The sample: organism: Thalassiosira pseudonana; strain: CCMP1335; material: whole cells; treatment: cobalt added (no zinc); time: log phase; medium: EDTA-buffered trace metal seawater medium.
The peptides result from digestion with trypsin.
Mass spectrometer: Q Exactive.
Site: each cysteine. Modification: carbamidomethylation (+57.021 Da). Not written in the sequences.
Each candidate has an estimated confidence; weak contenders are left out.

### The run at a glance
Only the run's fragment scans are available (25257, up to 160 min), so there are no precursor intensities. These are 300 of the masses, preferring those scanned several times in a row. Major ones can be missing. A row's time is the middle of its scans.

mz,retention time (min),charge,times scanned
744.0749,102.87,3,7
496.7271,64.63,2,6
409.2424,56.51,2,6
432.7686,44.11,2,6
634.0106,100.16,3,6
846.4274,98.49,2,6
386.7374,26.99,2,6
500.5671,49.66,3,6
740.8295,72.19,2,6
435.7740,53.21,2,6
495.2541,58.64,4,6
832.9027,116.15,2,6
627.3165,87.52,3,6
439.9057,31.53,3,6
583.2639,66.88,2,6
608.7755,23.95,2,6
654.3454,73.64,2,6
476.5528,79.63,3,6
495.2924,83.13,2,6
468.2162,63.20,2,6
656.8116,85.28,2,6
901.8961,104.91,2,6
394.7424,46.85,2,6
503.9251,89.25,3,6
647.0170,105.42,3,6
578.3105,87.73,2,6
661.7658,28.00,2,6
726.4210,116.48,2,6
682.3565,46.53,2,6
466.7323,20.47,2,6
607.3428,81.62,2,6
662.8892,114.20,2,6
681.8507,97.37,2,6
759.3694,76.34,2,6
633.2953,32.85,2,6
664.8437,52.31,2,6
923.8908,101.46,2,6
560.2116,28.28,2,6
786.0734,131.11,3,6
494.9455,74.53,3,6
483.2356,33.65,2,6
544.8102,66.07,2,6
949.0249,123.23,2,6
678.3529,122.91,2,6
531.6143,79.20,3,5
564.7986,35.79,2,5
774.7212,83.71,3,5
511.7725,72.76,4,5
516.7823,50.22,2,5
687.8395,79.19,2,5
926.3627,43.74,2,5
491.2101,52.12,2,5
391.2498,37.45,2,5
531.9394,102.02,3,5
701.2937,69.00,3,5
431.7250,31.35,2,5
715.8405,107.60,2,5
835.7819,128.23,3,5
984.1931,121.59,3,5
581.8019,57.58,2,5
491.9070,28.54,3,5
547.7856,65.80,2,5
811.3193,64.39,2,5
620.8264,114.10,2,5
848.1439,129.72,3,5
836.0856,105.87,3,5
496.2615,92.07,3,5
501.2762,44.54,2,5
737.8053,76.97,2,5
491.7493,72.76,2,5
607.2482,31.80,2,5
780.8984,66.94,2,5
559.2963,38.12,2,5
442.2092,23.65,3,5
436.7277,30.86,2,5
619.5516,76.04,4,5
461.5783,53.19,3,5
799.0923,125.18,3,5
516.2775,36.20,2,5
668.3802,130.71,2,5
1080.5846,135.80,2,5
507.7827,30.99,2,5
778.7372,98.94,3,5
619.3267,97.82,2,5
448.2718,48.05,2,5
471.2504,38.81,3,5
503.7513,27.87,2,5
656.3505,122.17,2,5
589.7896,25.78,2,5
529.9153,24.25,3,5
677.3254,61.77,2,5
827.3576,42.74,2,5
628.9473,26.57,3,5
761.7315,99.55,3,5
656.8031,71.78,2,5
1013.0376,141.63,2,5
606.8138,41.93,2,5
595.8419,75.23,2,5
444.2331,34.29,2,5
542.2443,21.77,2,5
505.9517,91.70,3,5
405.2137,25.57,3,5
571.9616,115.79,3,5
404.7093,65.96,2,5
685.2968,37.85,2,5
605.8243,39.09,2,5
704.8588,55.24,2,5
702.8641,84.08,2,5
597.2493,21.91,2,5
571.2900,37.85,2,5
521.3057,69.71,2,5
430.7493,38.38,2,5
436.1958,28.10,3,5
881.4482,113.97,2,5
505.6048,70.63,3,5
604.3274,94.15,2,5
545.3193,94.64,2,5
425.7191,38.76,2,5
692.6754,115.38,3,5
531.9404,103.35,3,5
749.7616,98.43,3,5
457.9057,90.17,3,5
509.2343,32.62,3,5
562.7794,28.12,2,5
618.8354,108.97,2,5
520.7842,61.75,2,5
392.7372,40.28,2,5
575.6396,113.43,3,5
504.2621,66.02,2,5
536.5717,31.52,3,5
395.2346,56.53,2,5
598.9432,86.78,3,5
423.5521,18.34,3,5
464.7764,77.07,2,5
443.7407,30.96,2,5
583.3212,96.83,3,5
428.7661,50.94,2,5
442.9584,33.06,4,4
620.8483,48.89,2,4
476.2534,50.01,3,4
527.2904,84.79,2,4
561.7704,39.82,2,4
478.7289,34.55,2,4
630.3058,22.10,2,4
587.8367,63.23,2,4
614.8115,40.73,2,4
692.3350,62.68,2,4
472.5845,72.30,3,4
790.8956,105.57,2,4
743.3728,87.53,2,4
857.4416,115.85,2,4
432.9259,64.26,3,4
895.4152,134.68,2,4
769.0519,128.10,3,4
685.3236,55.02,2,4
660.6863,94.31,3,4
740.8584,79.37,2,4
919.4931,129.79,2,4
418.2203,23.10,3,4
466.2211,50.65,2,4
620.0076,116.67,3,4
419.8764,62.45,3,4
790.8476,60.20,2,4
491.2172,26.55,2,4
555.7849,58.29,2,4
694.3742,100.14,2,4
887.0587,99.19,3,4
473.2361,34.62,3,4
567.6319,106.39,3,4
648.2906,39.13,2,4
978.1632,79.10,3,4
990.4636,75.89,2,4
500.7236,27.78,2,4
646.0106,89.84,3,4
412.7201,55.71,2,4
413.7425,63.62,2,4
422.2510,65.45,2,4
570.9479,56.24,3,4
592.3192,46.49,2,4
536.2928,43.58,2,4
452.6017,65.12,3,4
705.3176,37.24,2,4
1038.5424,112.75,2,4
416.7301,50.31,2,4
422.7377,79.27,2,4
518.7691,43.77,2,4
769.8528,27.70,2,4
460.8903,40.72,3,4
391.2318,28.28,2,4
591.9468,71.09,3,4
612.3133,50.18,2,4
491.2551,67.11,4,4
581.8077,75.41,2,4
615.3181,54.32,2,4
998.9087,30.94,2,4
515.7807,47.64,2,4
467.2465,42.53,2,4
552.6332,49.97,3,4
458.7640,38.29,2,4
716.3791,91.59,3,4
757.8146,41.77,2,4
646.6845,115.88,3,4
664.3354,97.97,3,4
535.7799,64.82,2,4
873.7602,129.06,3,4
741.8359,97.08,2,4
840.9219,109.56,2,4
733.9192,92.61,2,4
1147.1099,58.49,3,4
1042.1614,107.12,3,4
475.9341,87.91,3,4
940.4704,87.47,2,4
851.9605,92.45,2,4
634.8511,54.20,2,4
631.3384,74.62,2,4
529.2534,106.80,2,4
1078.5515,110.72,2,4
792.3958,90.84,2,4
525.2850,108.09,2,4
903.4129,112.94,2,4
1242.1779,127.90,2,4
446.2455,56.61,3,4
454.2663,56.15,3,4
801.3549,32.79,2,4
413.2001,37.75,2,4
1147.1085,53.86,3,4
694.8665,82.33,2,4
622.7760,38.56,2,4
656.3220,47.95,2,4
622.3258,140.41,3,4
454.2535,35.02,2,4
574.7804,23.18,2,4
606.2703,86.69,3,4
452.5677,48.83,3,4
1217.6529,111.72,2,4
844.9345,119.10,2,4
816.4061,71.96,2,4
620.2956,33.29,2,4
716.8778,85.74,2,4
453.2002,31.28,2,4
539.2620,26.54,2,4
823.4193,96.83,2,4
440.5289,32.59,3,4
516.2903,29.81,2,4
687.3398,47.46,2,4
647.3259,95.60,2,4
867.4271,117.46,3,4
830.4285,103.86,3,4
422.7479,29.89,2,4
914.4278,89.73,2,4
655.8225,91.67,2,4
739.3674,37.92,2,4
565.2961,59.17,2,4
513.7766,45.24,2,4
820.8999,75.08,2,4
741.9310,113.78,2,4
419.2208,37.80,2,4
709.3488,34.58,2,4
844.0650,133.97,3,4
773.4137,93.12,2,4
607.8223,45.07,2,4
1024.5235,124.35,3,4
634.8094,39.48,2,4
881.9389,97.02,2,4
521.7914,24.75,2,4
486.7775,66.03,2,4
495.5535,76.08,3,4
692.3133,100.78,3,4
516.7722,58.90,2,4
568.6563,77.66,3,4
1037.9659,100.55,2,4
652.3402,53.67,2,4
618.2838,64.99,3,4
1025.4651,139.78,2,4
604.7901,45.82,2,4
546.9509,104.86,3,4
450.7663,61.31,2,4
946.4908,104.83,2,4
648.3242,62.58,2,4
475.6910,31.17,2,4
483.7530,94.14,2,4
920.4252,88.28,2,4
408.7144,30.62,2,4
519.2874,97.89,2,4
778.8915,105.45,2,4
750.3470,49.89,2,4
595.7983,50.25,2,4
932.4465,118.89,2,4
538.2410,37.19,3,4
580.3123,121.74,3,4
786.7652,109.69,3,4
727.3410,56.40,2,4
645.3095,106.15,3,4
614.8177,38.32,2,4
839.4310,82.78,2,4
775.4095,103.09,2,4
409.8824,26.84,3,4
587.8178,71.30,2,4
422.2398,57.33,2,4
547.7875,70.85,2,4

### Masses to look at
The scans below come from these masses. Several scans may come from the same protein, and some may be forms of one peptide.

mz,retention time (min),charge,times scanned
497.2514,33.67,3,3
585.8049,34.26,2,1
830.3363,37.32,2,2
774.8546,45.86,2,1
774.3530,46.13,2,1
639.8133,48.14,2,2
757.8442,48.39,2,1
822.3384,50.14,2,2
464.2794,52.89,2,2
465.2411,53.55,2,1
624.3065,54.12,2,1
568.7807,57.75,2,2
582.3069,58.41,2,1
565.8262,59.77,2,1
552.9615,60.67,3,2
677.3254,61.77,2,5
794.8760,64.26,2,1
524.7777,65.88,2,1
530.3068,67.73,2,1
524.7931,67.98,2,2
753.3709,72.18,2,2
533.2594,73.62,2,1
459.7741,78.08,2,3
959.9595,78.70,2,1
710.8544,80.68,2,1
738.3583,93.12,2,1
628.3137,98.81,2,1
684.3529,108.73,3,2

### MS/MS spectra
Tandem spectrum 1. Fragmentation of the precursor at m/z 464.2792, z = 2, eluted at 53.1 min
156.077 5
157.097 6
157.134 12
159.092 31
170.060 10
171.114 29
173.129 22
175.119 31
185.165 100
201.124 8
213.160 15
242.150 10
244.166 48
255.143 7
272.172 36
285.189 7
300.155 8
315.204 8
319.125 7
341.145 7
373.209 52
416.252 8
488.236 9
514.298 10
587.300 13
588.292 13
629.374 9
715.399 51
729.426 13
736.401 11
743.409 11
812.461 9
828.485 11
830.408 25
Annotation: [(244.17, "y2 +PK"), (315.20, "y3 +A"), (416.25, "y4 +T"), (715.40, "y7 +GEL"), (828.49, "y8 +L"), (213.16, "b2 +VL"), (185.17, "a2"), (300.16, "internal LGE")]
Peptide call: VLGELTAPK (confidence 0.90) / VLGEITAPK (confidence 0.05)
Source protein: Coatomer subunit alpha (COP1, B8C5Y5, Thalassiosira pseudonana)
Further peaks fit a co-eluting peptide: VGWVDPEK [z=2] - b2 157.10, y3 373.21, y4 488.24, y5 587.30, y7 830.41

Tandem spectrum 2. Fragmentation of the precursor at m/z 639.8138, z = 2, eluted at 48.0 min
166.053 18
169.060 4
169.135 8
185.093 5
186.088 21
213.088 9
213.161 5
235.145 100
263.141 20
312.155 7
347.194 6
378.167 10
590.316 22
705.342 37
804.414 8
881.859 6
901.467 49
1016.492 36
Annotation: [(347.19, "y3 +AEK"), (590.32, "y6 +GSV"), (705.34, "y7 +D"), (804.41, "y8 +V"), (901.47, "y9 +P"), (1016.49, "y10 +D"), (263.14, "b2 +YV"), (378.17, "b3 +D"), (235.15, "a2"), (185.09, "internal DP-CO"), (213.09, "internal DP"), (312.16, "internal VDP")]
Peptide call: YVDPVDGSVAEK (confidence 0.99)
Source protein: phosphoglucomutase (alpha-D-glucose-1,6-bisphosphate-dependent) (PGM2, B8C140, Thalassiosira pseudonana)

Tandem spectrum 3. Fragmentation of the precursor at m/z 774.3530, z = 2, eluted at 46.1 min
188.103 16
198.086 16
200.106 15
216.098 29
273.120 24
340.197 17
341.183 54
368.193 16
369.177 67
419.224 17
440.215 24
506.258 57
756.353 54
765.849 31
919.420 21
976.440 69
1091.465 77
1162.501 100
Annotation: [(419.22, "y4"), (506.26, "y5 +S"), (756.35, "y7 +SY"), (919.42, "y8 +Y"), (976.44, "y9 +G"), (1091.47, "y10 +D"), (1162.50, "y11 +A"), (216.10, "b2 +QS"), (273.12, "b3 +G"), (198.09, "b2-H2O"), (368.19, "b4-H2O"), (369.18, "b4-NH3"), (440.22, "b5-NH3"), (188.10, "a2")]
Peptide call: QSGLADGYSYSSANK (confidence 0.99)
Source protein: Cytochrome c domain-containing protein (THAPSDRAFT_41530, B8C6T1, Thalassiosira pseudonana)

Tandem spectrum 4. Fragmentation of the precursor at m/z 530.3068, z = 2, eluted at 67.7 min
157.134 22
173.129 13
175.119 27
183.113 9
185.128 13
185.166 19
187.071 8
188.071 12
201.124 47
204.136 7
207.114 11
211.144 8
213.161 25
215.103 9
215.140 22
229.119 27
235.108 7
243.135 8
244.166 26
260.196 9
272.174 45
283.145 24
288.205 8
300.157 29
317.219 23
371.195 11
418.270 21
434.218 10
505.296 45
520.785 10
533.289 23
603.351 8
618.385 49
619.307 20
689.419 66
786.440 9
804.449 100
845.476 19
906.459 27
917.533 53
Annotation: [(260.20, "y2 +IK"), (317.22, "y3 +G"), (418.27, "y4 +T"), (505.30, "y5 +S"), (618.39, "y6 +L"), (689.42, "y7 +A"), (804.45, "y8 +D"), (917.53, "y9 +L"), (371.20, "b4"), (786.44, "y8-H2O"), (157.13, "internal AL-CO"), (173.13, "internal LS-CO"), (183.11, "internal LS-H2O"), (185.13, "internal AL"), (187.07, "internal DA"), (201.12, "internal LS"), (229.12, "internal LD"), (300.16, "internal ALD")]
Peptide call: AALDALSTGIK (confidence 0.99)
Source protein: Small ribosomal subunit protein uS11c (rps11, A0T0Z3, Thalassiosira pseudonana)

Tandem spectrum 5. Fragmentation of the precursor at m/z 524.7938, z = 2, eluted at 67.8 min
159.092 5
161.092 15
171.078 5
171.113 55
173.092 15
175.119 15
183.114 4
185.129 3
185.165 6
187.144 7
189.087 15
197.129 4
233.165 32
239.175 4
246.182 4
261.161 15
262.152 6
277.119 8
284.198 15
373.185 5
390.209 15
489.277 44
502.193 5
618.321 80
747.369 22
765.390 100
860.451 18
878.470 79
Annotation: [(175.12, "y1 +R"), (262.15, "y2 +S"), (390.21, "y3 +Q"), (489.28, "y4 +V"), (618.32, "y5 +E"), (765.39, "y6 +F"), (878.47, "y7 +L"), (171.11, "b2 +AV"), (284.20, "b3 +L"), (373.19, "y3-NH3"), (233.17, "internal LF-CO"), (261.16, "internal LF"), (277.12, "internal FE")]
Peptide call: AVLFEVQSR (confidence 0.99)
Source protein: Coatomer subunit alpha (COP1, B8C5Y5, Thalassiosira pseudonana)

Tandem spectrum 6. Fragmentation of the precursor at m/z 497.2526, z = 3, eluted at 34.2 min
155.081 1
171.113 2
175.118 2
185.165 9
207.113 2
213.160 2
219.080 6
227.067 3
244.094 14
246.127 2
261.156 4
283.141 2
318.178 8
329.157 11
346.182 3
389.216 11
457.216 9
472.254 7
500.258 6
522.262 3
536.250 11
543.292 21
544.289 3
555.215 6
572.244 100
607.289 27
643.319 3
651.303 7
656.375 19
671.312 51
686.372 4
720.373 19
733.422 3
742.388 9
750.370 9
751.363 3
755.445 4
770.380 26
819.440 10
Annotation: [(261.16, "y2 +NK"), (318.18, "y3 +G"), (389.22, "y4 +A"), (536.25, "y5 +M[+15.9949]"), (607.29, "y6 +A"), (720.37, "y7 +I"), (819.44, "y8 +V"), (329.16, "b3 +RGD"), (457.22, "b4 +Q"), (572.24, "b5 +D"), (671.31, "b6 +V"), (770.38, "b7 +V"), (472.25, "y5-CH4SO"), (543.29, "y6-CH4SO"), (656.38, "y7-CH4SO"), (755.45, "y8-CH4SO"), (555.22, "b5-NH3"), (643.32, "a6"), (742.39, "a7"), (185.17, "internal VI-CO"), (213.16, "internal VI"), (219.08, "internal AM[+15.9949]"), (244.09, "internal DQ")]
Peptide call: RGDQDVVIAM[+15.9949]AGNK (confidence 0.99)
Source protein: Canine-like rab-type small G protein (THAPSDRAFT_261381, B8BUG2, Thalassiosira pseudonana)

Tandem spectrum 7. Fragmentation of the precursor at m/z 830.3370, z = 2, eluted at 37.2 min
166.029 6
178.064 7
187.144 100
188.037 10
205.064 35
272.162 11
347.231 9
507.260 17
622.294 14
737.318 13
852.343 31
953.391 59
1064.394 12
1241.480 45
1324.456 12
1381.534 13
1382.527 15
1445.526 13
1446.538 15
Annotation: [(347.23, "y3 +SLK"), (507.26, "y4 +C"), (622.29, "y5 +D"), (737.32, "y6 +D"), (852.34, "y7 +D"), (953.39, "y8 +T"), (1241.48, "y10 +CQ"), (1445.53, "y12 +GM[+15.9949]"), (272.16, "b3 +TIG"), (1381.53, "y12-CH4SO"), (187.14, "a2"), (205.06, "internal GM[+15.9949]"), (1382.53, "y12-CH4SO+i"), (1446.54, "y12+i")]
Peptide call: TIGM[+15.9949]CQTDDDCSLK (confidence 0.99)
Source protein: Uncharacterized protein (THAPS_269258, B5YN85, Thalassiosira pseudonana)

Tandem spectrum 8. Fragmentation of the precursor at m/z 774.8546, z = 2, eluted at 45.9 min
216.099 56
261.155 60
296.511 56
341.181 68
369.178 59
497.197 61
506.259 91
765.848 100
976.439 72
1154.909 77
Annotation: [(261.16, "y2 +NK"), (506.26, "y5 +SSA"), (976.44, "y9"), (216.10, "b2 +QS"), (369.18, "b4-NH3"), (765.85, "parent-NH3(2+)")]
Peptide call: QSGLADGYSYSSANK picked at isotope +1 (confidence 0.65)
Source protein: Cytochrome c domain-containing protein (THAPSDRAFT_41530, B8C6T1, Thalassiosira pseudonana), if the peptide is right

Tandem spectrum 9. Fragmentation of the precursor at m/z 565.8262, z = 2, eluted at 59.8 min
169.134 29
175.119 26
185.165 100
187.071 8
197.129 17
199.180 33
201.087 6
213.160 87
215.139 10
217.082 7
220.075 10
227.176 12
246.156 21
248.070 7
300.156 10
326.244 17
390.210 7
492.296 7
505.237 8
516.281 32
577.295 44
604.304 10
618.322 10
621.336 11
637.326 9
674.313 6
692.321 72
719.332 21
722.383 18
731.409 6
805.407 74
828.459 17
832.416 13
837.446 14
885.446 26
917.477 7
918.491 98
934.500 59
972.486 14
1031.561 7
Annotation: [(175.12, "y1 +R"), (246.16, "y2 +A"), (577.30, "y5 +TTE"), (692.32, "y6 +D"), (805.41, "y7 +I"), (918.49, "y8 +I"), (213.16, "b2 +VI"), (326.24, "b3 +I"), (674.31, "y6-H2O"), (185.17, "a2"), (199.18, "internal II-CO"), (201.09, "internal EA"), (217.08, "internal DT"), (227.18, "internal II")]
Peptide call: VIIIDTTEAR (confidence 0.99)
Source protein: Coatomer subunit alpha (COP1, B8C5Y5, Thalassiosira pseudonana)
Further peaks fit a co-eluting peptide: CSYTEAFVR [z=2] - b2 248.07, y4 492.30, y5 621.34, y6 722.38, y7 885.45, y8 972.49

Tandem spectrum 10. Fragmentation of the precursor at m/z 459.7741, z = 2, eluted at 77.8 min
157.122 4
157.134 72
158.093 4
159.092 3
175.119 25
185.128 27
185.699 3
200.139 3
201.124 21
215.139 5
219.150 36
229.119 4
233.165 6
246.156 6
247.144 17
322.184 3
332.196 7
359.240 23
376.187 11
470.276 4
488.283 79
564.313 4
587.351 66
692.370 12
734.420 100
Annotation: [(175.12, "y1 +R"), (246.16, "y2 +A"), (359.24, "y3 +I"), (488.28, "y4 +E"), (587.35, "y5 +V"), (734.42, "y6 +F"), (185.13, "b2 +AL"), (332.20, "b3 +F"), (158.09, "y1-NH3"), (470.28, "y4-H2O"), (157.13, "a2"), (201.12, "internal VE-CO"), (219.15, "internal FV-CO"), (229.12, "internal VE"), (247.14, "internal FV"), (376.19, "internal FVE")]
Peptide call: ALFVEIAR (confidence 0.99)
Source protein: Canine-like rab-type small G protein (THAPSDRAFT_261381, B8BUG2, Thalassiosira pseudonana)

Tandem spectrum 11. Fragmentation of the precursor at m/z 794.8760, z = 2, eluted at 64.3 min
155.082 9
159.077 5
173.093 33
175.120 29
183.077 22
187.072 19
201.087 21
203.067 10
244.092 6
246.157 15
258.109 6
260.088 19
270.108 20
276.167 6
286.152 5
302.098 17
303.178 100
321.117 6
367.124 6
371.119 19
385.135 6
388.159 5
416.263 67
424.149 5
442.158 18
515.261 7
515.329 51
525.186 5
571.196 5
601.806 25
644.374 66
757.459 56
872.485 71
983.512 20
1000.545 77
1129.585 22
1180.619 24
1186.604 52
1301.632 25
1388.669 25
Annotation: none made
Peptide call: unassigned

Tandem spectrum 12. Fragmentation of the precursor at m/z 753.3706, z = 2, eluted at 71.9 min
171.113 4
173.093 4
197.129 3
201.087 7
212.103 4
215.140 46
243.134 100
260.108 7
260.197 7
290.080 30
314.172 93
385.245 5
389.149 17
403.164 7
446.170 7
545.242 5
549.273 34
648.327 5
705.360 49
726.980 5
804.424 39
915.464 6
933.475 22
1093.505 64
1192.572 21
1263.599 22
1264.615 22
Annotation: [(260.20, "y2 +LK"), (549.27, "y4 +CE"), (705.36, "y6 +GV"), (804.42, "y7 +V"), (933.48, "y8 +E"), (1093.51, "y9 +C"), (1192.57, "y10 +V"), (1263.60, "y11 +A"), (243.13, "b2 +LE"), (314.17, "b3 +A"), (915.46, "y8-H2O"), (215.14, "a2"), (171.11, "internal AV"), (173.09, "internal EA-CO"), (201.09, "internal EA"), (260.11, "internal VC"), (290.08, "internal CE"), (389.15, "internal VCE"), (403.16, "internal CEL"), (446.17, "internal CEVG")]
Peptide call: LEAVCEVGVCELK (confidence 0.99)
Source protein: Uncharacterized protein (THAPS_269258, B5YN85, Thalassiosira pseudonana)

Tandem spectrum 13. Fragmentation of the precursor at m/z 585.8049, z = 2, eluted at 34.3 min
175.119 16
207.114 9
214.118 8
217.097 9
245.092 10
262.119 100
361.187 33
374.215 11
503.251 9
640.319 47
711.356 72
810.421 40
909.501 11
Annotation: [(175.12, "y1 +R"), (374.22, "y3 +AQ"), (503.25, "y4 +E"), (640.32, "y5 +H"), (711.36, "y6 +A"), (810.42, "y7 +V"), (909.50, "y8 +V"), (262.12, "b2 +FN"), (361.19, "b3 +V"), (245.09, "b2-NH3"), (214.12, "internal NV")]
Peptide call: FNVVAHEAQR (confidence 0.99)
Source protein: RS11, ribosomal protein 11 40S small ribosomal subunit (RS11, B8C1P3, Thalassiosira pseudonana)

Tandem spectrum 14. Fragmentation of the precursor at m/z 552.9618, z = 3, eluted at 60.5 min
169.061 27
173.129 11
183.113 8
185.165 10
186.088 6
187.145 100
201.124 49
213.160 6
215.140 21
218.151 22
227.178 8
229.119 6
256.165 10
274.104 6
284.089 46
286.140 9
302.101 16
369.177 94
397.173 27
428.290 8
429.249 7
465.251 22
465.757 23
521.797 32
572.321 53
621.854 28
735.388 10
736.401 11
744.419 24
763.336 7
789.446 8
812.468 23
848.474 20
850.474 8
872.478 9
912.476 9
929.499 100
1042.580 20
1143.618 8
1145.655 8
Annotation: [(218.15, "y2 +AK"), (428.29, "y4 +PL"), (744.42, "y6 +CR"), (872.48, "y7 +Q"), (929.50, "y8 +G"), (465.25, "y8(2+)"), (1042.58, "y9 +I"), (521.80, "y9(2+)"), (1143.62, "y10 +T"), (572.32, "y10(2+)"), (621.85, "y11(2+) +V"), (302.10, "b3 +EGD"), (201.12, "y2-NH3"), (912.48, "y8-NH3"), (169.06, "b2-H2O"), (284.09, "b3-H2O"), (397.17, "b4-H2O"), (274.10, "a3"), (185.17, "internal IV-CO"), (186.09, "internal GQ"), (187.15, "internal TI-CO"), (213.16, "internal IV"), (215.14, "internal TI"), (229.12, "internal DI"), (286.14, "internal GDI"), (465.76, "y8(2+)+i")]
Peptide call: EGDIVTIGQCRPLAK (confidence 0.99)
Source protein: RS11, ribosomal protein 11 40S small ribosomal subunit (RS11, B8C1P3, Thalassiosira pseudonana)

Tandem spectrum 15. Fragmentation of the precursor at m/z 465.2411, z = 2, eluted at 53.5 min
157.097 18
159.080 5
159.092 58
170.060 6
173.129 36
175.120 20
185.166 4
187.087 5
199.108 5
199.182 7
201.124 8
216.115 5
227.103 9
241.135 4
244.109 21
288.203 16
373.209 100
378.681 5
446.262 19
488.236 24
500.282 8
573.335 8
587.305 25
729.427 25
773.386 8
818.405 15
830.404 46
Annotation: [(373.21, "y3 +PEK"), (488.24, "y4 +D"), (587.31, "y5 +V"), (773.39, "y6 +W"), (830.40, "y7 +G"), (157.10, "b2 +VG"), (378.68, "y6-NH3(2+)"), (199.11, "internal PE-CO"), (216.12, "internal GW-CO"), (227.10, "internal PE"), (244.11, "internal GW"), (159.09, "Imm-W")]
Peptide call: VGWVDPEK (confidence 0.99)
Source protein: Uncharacterized protein (THAPSDRAFT_262307, B8C0E1, Thalassiosira pseudonana)

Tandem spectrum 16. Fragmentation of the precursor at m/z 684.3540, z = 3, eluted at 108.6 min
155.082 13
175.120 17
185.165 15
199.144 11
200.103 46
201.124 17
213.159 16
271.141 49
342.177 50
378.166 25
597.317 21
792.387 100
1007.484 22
Annotation: [(792.39, "y8"), (1007.48, "y10 +TN"), (200.10, "b3 +GAA"), (271.14, "b4 +A"), (342.18, "b5 +A"), (201.12, "y2-NH3"), (185.17, "internal IV-CO"), (199.14, "internal VV"), (213.16, "internal IV"), (378.17, "internal VYD")]
Peptide call: GAAAAIVVYDITNPDSFAGAK (confidence 0.90)
Source protein: Canine-like rab-type small G protein (THAPSDRAFT_261381, B8BUG2, Thalassiosira pseudonana)

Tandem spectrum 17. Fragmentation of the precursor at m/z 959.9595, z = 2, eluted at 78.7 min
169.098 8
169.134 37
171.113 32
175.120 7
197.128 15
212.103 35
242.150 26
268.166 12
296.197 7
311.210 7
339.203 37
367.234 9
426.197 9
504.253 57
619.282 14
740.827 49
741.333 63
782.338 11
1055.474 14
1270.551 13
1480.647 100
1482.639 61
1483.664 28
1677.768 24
Annotation: [(175.12, "y1 +R"), (504.25, "y6"), (619.28, "y7 +D"), (782.34, "y8 +Y"), (1480.65, "y14"), (740.83, "y14(2+)"), (171.11, "b2 +VA"), (242.15, "b3 +A"), (339.20, "b4 +P"), (311.21, "a4"), (169.10, "internal AP"), (169.13, "internal PV-CO"), (197.13, "internal PV"), (212.10, "internal PN"), (268.17, "internal APV"), (426.20, "internal PNVD"), (741.33, "y14(2+)+i")]
Peptide call: VAAPVPNVDCLYDGGASGR picked at isotope +1 (confidence 0.99)
Source protein: Coatomer subunit alpha (COP1, B8C5Y5, Thalassiosira pseudonana)

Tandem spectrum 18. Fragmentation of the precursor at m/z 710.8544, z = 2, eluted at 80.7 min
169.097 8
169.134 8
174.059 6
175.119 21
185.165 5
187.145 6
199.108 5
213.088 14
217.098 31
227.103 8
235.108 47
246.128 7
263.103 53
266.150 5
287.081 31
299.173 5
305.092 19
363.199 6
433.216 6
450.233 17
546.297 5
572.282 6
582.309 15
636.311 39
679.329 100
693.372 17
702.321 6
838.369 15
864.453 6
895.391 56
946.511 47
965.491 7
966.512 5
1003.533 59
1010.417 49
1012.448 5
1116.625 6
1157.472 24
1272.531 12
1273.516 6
Annotation: [(175.12, "y1 +R"), (433.22, "y4 +GSN"), (546.30, "y5 +L"), (693.37, "y6 +F"), (946.51, "y9 +PGV"), (1003.53, "y10 +G"), (1116.63, "y11 +L"), (305.09, "b3 +GSC"), (287.08, "b3-H2O")]
Peptide call: GSCLGPGVFLGSNR (confidence 0.99)
Source protein: Coatomer subunit alpha (COP1, B8C5Y5, Thalassiosira pseudonana)

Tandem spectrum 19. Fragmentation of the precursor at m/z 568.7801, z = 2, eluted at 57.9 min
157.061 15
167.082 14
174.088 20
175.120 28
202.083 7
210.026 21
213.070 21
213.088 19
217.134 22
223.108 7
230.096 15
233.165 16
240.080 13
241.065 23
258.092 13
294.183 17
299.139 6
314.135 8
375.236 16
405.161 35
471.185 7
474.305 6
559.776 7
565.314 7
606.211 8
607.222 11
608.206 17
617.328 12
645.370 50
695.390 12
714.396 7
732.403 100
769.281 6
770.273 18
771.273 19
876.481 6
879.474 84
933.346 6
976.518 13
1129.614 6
Annotation: [(175.12, "y1 +R"), (375.24, "y3 +SI"), (474.31, "y4 +V"), (645.37, "y6 +GN"), (732.40, "y7 +S"), (879.47, "y8 +F"), (976.52, "y9 +P"), (258.09, "b2 +CP"), (405.16, "b3 +F"), (714.40, "y7-H2O"), (240.08, "b2-H2O"), (230.10, "a2"), (559.78, "parent-H2O(2+)")]
Peptide call: CPFSGNVSIR (confidence 0.99)
Source protein: RS11, ribosomal protein 11 40S small ribosomal subunit (RS11, B8C1P3, Thalassiosira pseudonana)

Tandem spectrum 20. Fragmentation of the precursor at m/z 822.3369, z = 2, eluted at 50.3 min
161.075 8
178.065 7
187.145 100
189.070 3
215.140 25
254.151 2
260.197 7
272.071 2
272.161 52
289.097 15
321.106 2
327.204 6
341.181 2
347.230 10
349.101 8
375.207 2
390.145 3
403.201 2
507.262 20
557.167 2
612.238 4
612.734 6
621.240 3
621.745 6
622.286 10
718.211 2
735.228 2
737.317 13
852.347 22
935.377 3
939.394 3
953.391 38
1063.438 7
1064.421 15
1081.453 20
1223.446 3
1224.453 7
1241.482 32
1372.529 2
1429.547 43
Against scan 7, this peptide measures about 16.00 Da lighter. Recurring here: scan 7's b3, y3, y4, y5, y6, y7, y8 and y10. Moved by the same mass: that scan's y12 to 1429.55.
Annotation: [(260.20, "y2 +LK"), (347.23, "y3 +S"), (507.26, "y4 +C"), (622.29, "y5 +D"), (737.32, "y6 +D"), (852.35, "y7 +D"), (953.39, "y8 +T"), (1081.45, "y9 +Q"), (1241.48, "y10 +C"), (621.24, "y10(2+)"), (1372.53, "y11 +M"), (1429.55, "y12 +G"), (215.14, "b2 +TI"), (272.16, "b3 +G"), (403.20, "b4 +M"), (935.38, "y8-H2O"), (1063.44, "y9-H2O"), (1064.42, "y9-NH3"), (1224.45, "y10-NH3"), (612.24, "y10-H2O(2+)"), (612.73, "y10-NH3(2+)"), (254.15, "b3-H2O"), (187.15, "a2"), (375.21, "a4"), (161.08, "internal GM-CO"), (189.07, "internal GM"), (289.10, "internal CQ"), (349.10, "internal GMC"), (390.15, "internal CQT")]
Peptide call: TIGMCQTDDDCSLK (confidence 0.99)
Source protein: Uncharacterized protein (THAPS_269258, B5YN85, Thalassiosira pseudonana)

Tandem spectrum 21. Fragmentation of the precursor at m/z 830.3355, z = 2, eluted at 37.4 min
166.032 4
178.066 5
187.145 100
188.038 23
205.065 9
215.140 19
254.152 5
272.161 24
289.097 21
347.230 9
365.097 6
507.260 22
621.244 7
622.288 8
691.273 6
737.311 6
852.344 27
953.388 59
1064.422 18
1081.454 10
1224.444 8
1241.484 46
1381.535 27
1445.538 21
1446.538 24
Same precursor as scan 7 and at about the same time. Recurring here: that scan's y3, y4, y5, y6, y7, y8, y10 and y12.
Annotation: [(347.23, "y3 +SLK"), (507.26, "y4 +C"), (622.29, "y5 +D"), (737.31, "y6 +D"), (852.34, "y7 +D"), (953.39, "y8 +T"), (1081.45, "y9 +Q"), (1241.48, "y10 +C"), (621.24, "y10(2+)"), (1445.54, "y12 +GM[+15.9949]"), (215.14, "b2 +TI"), (272.16, "b3 +G"), (1064.42, "y9-NH3"), (1224.44, "y10-NH3"), (1381.54, "y12-CH4SO"), (254.15, "b3-H2O"), (187.15, "a2"), (205.07, "internal GM[+15.9949]"), (289.10, "internal CQ"), (365.10, "internal GM[+15.9949]C"), (1446.54, "y12+i")]
Peptide call: TIGM[+15.9949]CQTDDDCSLK (confidence 0.99)
Source protein: Uncharacterized protein (THAPS_269258, B5YN85, Thalassiosira pseudonana)

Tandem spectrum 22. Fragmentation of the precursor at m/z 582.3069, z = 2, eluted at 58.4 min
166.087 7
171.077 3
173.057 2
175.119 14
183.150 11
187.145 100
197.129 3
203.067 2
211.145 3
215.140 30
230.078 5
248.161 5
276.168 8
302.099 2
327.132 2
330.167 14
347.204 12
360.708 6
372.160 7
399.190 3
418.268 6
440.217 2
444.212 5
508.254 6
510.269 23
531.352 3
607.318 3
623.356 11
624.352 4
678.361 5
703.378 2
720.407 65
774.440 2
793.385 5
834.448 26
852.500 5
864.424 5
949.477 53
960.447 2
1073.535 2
Annotation: [(175.12, "y1 +R"), (276.17, "y2 +T"), (347.20, "y3 +A"), (510.27, "y4 +Y"), (623.36, "y5 +I"), (720.41, "y6 +P"), (360.71, "y6(2+)"), (834.45, "y7 +N"), (949.48, "y8 +D"), (215.14, "b2 +TL"), (330.17, "b3 +D"), (444.21, "b4 +N"), (703.38, "y6-NH3"), (197.13, "b2-H2O"), (187.15, "a2"), (183.15, "internal PI-CO"), (211.15, "internal PI"), (230.08, "internal DN"), (327.13, "internal DNP"), (440.22, "internal LDNP")]
Peptide call: TLDNPIYATR (confidence 0.99)
Source protein: Coatomer subunit alpha (COP1, B8C5Y5, Thalassiosira pseudonana)

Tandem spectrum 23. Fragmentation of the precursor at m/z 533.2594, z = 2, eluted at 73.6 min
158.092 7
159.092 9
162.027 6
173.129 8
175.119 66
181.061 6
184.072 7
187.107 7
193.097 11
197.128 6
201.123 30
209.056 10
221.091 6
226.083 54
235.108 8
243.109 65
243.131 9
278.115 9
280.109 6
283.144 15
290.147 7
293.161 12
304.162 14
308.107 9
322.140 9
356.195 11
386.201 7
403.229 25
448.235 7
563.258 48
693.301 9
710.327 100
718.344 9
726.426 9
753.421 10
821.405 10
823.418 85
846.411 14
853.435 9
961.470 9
Annotation: [(175.12, "y1 +R"), (290.15, "y2 +D"), (403.23, "y3 +L"), (563.26, "y4 +C"), (710.33, "y5 +F"), (823.42, "y6 +L"), (243.11, "b2 +NQ"), (356.20, "b3 +L"), (158.09, "y1-NH3"), (386.20, "y3-NH3"), (693.30, "y5-NH3"), (226.08, "b2-NH3"), (308.11, "internal FC")]
Peptide call: NQLFCLDR (confidence 0.99)
Source protein: Coatomer subunit alpha (COP1, B8C5Y5, Thalassiosira pseudonana)

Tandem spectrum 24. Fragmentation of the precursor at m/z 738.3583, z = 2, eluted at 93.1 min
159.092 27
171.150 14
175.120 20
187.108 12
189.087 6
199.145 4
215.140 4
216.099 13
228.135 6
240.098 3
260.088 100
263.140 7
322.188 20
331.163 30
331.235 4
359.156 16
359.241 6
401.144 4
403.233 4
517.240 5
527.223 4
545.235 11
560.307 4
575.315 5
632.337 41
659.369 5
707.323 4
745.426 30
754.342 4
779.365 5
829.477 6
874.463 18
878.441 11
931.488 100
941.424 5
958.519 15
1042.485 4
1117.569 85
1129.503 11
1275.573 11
Annotation: [(175.12, "y1 +R"), (359.24, "y3 +AL"), (575.32, "y5 +SE"), (632.34, "y6 +G"), (745.43, "y7 +L"), (874.46, "y8 +E"), (931.49, "y9 +G"), (1117.57, "y10 +W"), (260.09, "b3 +SGD"), (359.16, "b4 +V"), (545.24, "b5 +W"), (527.22, "b5-H2O"), (331.16, "a4"), (517.24, "a5"), (159.09, "Imm-W")]
Peptide call: SGDVWGELGSEALR (confidence 0.99)
Source protein: Coatomer subunit alpha (COP1, B8C5Y5, Thalassiosira pseudonana)

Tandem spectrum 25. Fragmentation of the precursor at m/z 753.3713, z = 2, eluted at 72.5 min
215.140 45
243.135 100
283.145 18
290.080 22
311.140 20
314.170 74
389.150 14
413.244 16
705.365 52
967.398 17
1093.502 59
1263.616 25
The same precursor as scan 12. The peaks in common include that scan's b2, b3, y6, y9 and y11.
Annotation: [(705.37, "y6"), (1093.50, "y9 +CEV"), (1263.62, "y11 +AV"), (243.14, "b2 +LE"), (314.17, "b3 +A"), (413.24, "b4 +V"), (215.14, "a2"), (290.08, "internal CE"), (389.15, "internal VCE")]
Peptide call: LEAVCEVGVCELK (confidence 0.90)
Source protein: Uncharacterized protein (THAPS_269258, B5YN85, Thalassiosira pseudonana)

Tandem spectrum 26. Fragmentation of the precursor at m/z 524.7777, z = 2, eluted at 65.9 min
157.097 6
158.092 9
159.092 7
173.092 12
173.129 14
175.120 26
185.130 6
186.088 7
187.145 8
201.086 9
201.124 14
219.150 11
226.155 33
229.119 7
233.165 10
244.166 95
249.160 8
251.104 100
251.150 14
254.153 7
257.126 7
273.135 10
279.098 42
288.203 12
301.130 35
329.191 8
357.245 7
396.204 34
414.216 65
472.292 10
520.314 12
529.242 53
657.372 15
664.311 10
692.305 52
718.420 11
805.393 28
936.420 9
Annotation: [(244.17, "y2 +PK"), (520.31, "y4 +YI"), (657.37, "y5 +H"), (329.19, "y5(2+)"), (279.10, "b2 +DY"), (529.24, "b4 +LH"), (692.31, "b5 +Y"), (805.39, "b6 +I"), (226.16, "y2-H2O"), (251.10, "a2"), (664.31, "a5"), (251.15, "internal LH"), (273.14, "internal HY-CO"), (301.13, "internal HY"), (414.22, "internal YLH")]
Peptide call: DYLHYIPK (confidence 0.99)
Source protein: RS11, ribosomal protein 11 40S small ribosomal subunit (RS11, B8C1P3, Thalassiosira pseudonana)

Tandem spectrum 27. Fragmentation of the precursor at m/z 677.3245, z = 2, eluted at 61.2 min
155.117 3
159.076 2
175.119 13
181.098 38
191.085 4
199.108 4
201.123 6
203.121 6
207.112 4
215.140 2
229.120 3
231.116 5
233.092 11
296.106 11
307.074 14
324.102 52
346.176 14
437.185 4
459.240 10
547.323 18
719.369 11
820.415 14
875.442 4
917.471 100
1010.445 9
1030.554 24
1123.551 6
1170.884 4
Annotation: [(175.12, "y1 +R"), (547.32, "y5"), (719.37, "y7 +GD"), (820.42, "y8 +T"), (917.47, "y9 +P"), (459.24, "y9(2+)"), (1030.55, "y10 +L"), (324.10, "b2 +YC"), (437.19, "b3 +L"), (296.11, "a2"), (159.08, "internal TG"), (181.10, "internal PT-H2O"), (199.11, "internal PT"), (215.14, "internal TI")]
Peptide call: YCLPTGDTGTIR (confidence 0.99)
Source protein: Coatomer subunit alpha (COP1, B8C5Y5, Thalassiosira pseudonana)

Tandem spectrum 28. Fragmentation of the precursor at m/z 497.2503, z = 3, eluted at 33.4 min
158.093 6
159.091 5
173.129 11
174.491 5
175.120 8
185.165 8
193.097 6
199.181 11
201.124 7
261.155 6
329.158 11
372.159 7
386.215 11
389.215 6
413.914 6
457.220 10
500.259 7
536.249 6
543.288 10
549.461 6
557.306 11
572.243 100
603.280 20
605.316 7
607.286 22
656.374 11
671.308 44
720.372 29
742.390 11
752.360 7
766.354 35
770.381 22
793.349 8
The same precursor as scan 6. Shared peaks include that scan's b5, b6, b7, y2, y4, y5, y6 and y7.
Annotation: [(261.16, "y2 +NK"), (389.22, "y4 +AG"), (536.25, "y5 +M[+15.9949]"), (607.29, "y6 +A"), (720.37, "y7 +I"), (329.16, "b3 +RGD"), (457.22, "b4 +Q"), (572.24, "b5 +D"), (671.31, "b6 +V"), (770.38, "b7 +V"), (543.29, "y6-CH4SO"), (656.37, "y7-CH4SO"), (752.36, "b7-H2O"), (742.39, "a7")]
Peptide call: RGDQDVVIAM[+15.9949]AGNK (confidence 0.99)
Source protein: Canine-like rab-type small G protein (THAPSDRAFT_261381, B8BUG2, Thalassiosira pseudonana)

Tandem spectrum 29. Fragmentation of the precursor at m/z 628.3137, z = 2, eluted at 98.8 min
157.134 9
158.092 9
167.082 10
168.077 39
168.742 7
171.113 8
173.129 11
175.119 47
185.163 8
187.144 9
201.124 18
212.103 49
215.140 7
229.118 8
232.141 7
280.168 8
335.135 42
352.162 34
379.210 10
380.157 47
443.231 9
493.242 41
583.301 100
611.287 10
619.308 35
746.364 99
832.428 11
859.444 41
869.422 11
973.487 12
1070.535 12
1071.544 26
Annotation: [(175.12, "y1 +R"), (232.14, "y2 +G"), (379.21, "y3 +F"), (583.30, "y5 +GF"), (746.36, "y6 +Y"), (859.44, "y7 +L"), (973.49, "y8 +N"), (1070.54, "y9 +P"), (168.08, "b2-H2O"), (380.16, "b4-NH3"), (493.24, "b5-NH3"), (158.09, "a2"), (619.31, "parent-H2O(2+)"), (212.10, "internal PN")]
Peptide call: QGPNLYGFFGR (confidence 0.99)
Source protein: Cytochrome c domain-containing protein (THAPSDRAFT_41530, B8C6T1, Thalassiosira pseudonana)

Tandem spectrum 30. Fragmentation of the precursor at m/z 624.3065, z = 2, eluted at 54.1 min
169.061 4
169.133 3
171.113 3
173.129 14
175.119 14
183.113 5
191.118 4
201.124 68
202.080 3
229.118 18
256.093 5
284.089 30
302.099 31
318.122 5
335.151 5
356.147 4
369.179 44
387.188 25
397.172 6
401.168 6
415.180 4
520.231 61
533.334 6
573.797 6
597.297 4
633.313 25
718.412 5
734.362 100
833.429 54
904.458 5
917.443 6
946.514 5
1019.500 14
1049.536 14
Compared with scan 14, this peptide measures about 409.27 Da lighter. Recurring here: scan 14's b3. Shifted by that mass: that scan's y6 to 335.15 (y2 here), y8 to 520.23 (y4 here), y9 to 633.31 (y5 here), y10 to 734.36 (y6 here).
Annotation: [(175.12, "y1 +R"), (335.15, "y2 +C"), (520.23, "y4 +GQ"), (633.31, "y5 +I"), (734.36, "y6 +T"), (833.43, "y7 +V"), (946.51, "y8 +I"), (302.10, "b3 +EGD"), (415.18, "b4 +I"), (318.12, "y2-NH3"), (169.06, "b2-H2O"), (284.09, "b3-H2O"), (397.17, "b4-H2O"), (387.19, "a4"), (171.11, "internal IG"), (173.13, "internal VT-CO"), (183.11, "internal VT-H2O"), (201.12, "internal VT"), (229.12, "internal DI")]
Peptide call: EGDIVTIGQCR (confidence 0.99)
Source protein: RS11, ribosomal protein 11 40S small ribosomal subunit (RS11, B8C1P3, Thalassiosira pseudonana)

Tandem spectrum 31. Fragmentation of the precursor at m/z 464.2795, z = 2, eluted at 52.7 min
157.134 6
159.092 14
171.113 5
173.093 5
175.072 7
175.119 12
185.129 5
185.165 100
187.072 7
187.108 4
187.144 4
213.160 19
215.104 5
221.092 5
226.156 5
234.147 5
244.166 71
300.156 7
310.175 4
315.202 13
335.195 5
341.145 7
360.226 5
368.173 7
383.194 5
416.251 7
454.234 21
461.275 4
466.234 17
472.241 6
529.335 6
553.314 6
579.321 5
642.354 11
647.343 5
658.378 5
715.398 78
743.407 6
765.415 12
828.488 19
Same precursor as scan 1 and at about the same time. Recurring here: that scan's b2, y2, y3, y4, y7 and y8.
Annotation: [(244.17, "y2 +PK"), (315.20, "y3 +A"), (416.25, "y4 +T"), (529.34, "y5 +L"), (658.38, "y6 +E"), (715.40, "y7 +G"), (828.49, "y8 +L"), (213.16, "b2 +VL"), (226.16, "y2-H2O"), (185.17, "a2"), (171.11, "internal LG"), (173.09, "internal TA"), (187.07, "internal GE"), (300.16, "internal LGE")]
Peptide call: VLGELTAPK (confidence 0.90) / VLGEITAPK (confidence 0.05)
Source protein: Coatomer subunit alpha (COP1, B8C5Y5, Thalassiosira pseudonana)

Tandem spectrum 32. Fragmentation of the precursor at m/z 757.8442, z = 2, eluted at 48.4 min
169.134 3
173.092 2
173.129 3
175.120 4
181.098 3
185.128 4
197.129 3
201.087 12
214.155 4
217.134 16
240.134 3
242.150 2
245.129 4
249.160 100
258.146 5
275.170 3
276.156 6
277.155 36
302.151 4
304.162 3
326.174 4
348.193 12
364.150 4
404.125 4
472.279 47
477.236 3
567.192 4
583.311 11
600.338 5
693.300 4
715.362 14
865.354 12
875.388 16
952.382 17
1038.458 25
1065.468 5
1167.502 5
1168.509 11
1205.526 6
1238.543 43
Annotation: [(276.16, "y2 +EK"), (472.28, "y4 +PV"), (600.34, "y5 +Q"), (715.36, "y6 +D"), (875.39, "y7 +C"), (1038.46, "y8 +Y"), (1167.50, "y9 +E"), (1238.54, "y10 +A"), (277.16, "b2 +YI"), (348.19, "b3 +A"), (477.24, "b4 +E"), (258.15, "y2-H2O"), (583.31, "y5-NH3"), (249.16, "a2"), (169.13, "internal PV-CO"), (173.09, "internal AE-CO"), (185.13, "internal IA"), (197.13, "internal PV"), (201.09, "internal AE"), (326.17, "internal PVE"), (364.15, "internal AEY"), (404.13, "internal CDQ"), (567.19, "internal YCDQ")]
Peptide call: YIAEYCDQPVEK (confidence 0.99)
Source protein: ATP-dependent Clp protease proteolytic subunit (THAPSDRAFT_1738, B8BRT2, Thalassiosira pseudonana)

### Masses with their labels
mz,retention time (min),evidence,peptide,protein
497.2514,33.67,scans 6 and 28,RGDQDVVIAM[+15.9949]AGNK,Canine-like rab-type small G protein (B8BUG2)
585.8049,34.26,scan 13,FNVVAHEAQR,RS11
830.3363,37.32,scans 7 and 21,TIGM[+15.9949]CQTDDDCSLK,Uncharacterized protein (B5YN85)
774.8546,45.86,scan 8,QSGLADGYSYSSANK picked at isotope +1 (uncertain),"Cytochrome c domain-containing protein (B8C6T1), if the peptide is right"
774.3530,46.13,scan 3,QSGLADGYSYSSANK,Cytochrome c domain-containing protein (B8C6T1)
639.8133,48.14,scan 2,YVDPVDGSVAEK,PGM2
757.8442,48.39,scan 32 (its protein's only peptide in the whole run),YIAEYCDQPVEK,ATP-dependent Clp protease proteolytic subunit (B8BRT2) (rests on one peptide)
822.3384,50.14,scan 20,TIGMCQTDDDCSLK,Uncharacterized protein (B5YN85)
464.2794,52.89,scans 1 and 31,VLGELTAPK,COP1
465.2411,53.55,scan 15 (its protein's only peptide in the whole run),VGWVDPEK,Uncharacterized protein (B8C0E1) (rests on one peptide)
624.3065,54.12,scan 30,EGDIVTIGQCR,RS11
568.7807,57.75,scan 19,CPFSGNVSIR,RS11
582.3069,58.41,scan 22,TLDNPIYATR,COP1
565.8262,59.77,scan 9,VIIIDTTEAR,COP1
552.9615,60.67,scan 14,EGDIVTIGQCRPLAK,RS11
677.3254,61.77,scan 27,YCLPTGDTGTIR,COP1
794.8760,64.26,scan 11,no label,-
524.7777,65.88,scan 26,DYLHYIPK,RS11
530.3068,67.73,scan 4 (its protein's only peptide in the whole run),AALDALSTGIK,rps11 (rests on one peptide)
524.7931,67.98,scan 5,AVLFEVQSR,COP1
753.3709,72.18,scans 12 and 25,LEAVCEVGVCELK,Uncharacterized protein (B5YN85)
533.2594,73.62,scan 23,NQLFCLDR,COP1
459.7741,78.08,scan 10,ALFVEIAR,Canine-like rab-type small G protein (B8BUG2)
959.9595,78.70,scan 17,VAAPVPNVDCLYDGGASGR picked at isotope +1,COP1
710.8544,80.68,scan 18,GSCLGPGVFLGSNR,COP1
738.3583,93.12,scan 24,SGDVWGELGSEALR,COP1
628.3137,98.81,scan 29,QGPNLYGFFGR,Cytochrome c domain-containing protein (B8C6T1)
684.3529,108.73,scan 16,GAAAAIVVYDITNPDSFAGAK,Canine-like rab-type small G protein (B8BUG2)

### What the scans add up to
- Scans 1, 5, 9, 17, 18, 22, 23, 24, 27 and 31: 9 peptides of Coatomer subunit alpha (COP1, B8C5Y5, Thalassiosira pseudonana). These scans cover residues 427-440, 464-482, 491-499, 501-509, 577-598, 602-609, 615-624 and 702-715 of its 1256 residues.
- Scans 3 and 29: 2 peptides of Cytochrome c domain-containing protein (THAPSDRAFT_41530, B8C6T1, Thalassiosira pseudonana). These scans cover residues 32-57 of its 108 residues. Scan 8 may belong here too.
- Scans 6, 10, 16 and 28: 3 peptides of Canine-like rab-type small G protein (THAPSDRAFT_261381, B8BUG2, Thalassiosira pseudonana). These scans cover residues 79-99, 108-121 and 159-166 of its 193 residues.
- Scans 7, 12, 20, 21 and 25: 2 peptides of Uncharacterized protein (THAPS_269258, B5YN85, Thalassiosira pseudonana). These scans cover residues 171-183 and 422-435 of its 551 residues.
- Scans 13, 14, 19, 26 and 30: 5 peptides of RS11, ribosomal protein 11 40S small ribosomal subunit (RS11, B8C1P3, Thalassiosira pseudonana). These scans cover residues 66-75, 97-104, 127-141 and 145-154 of its 165 residues.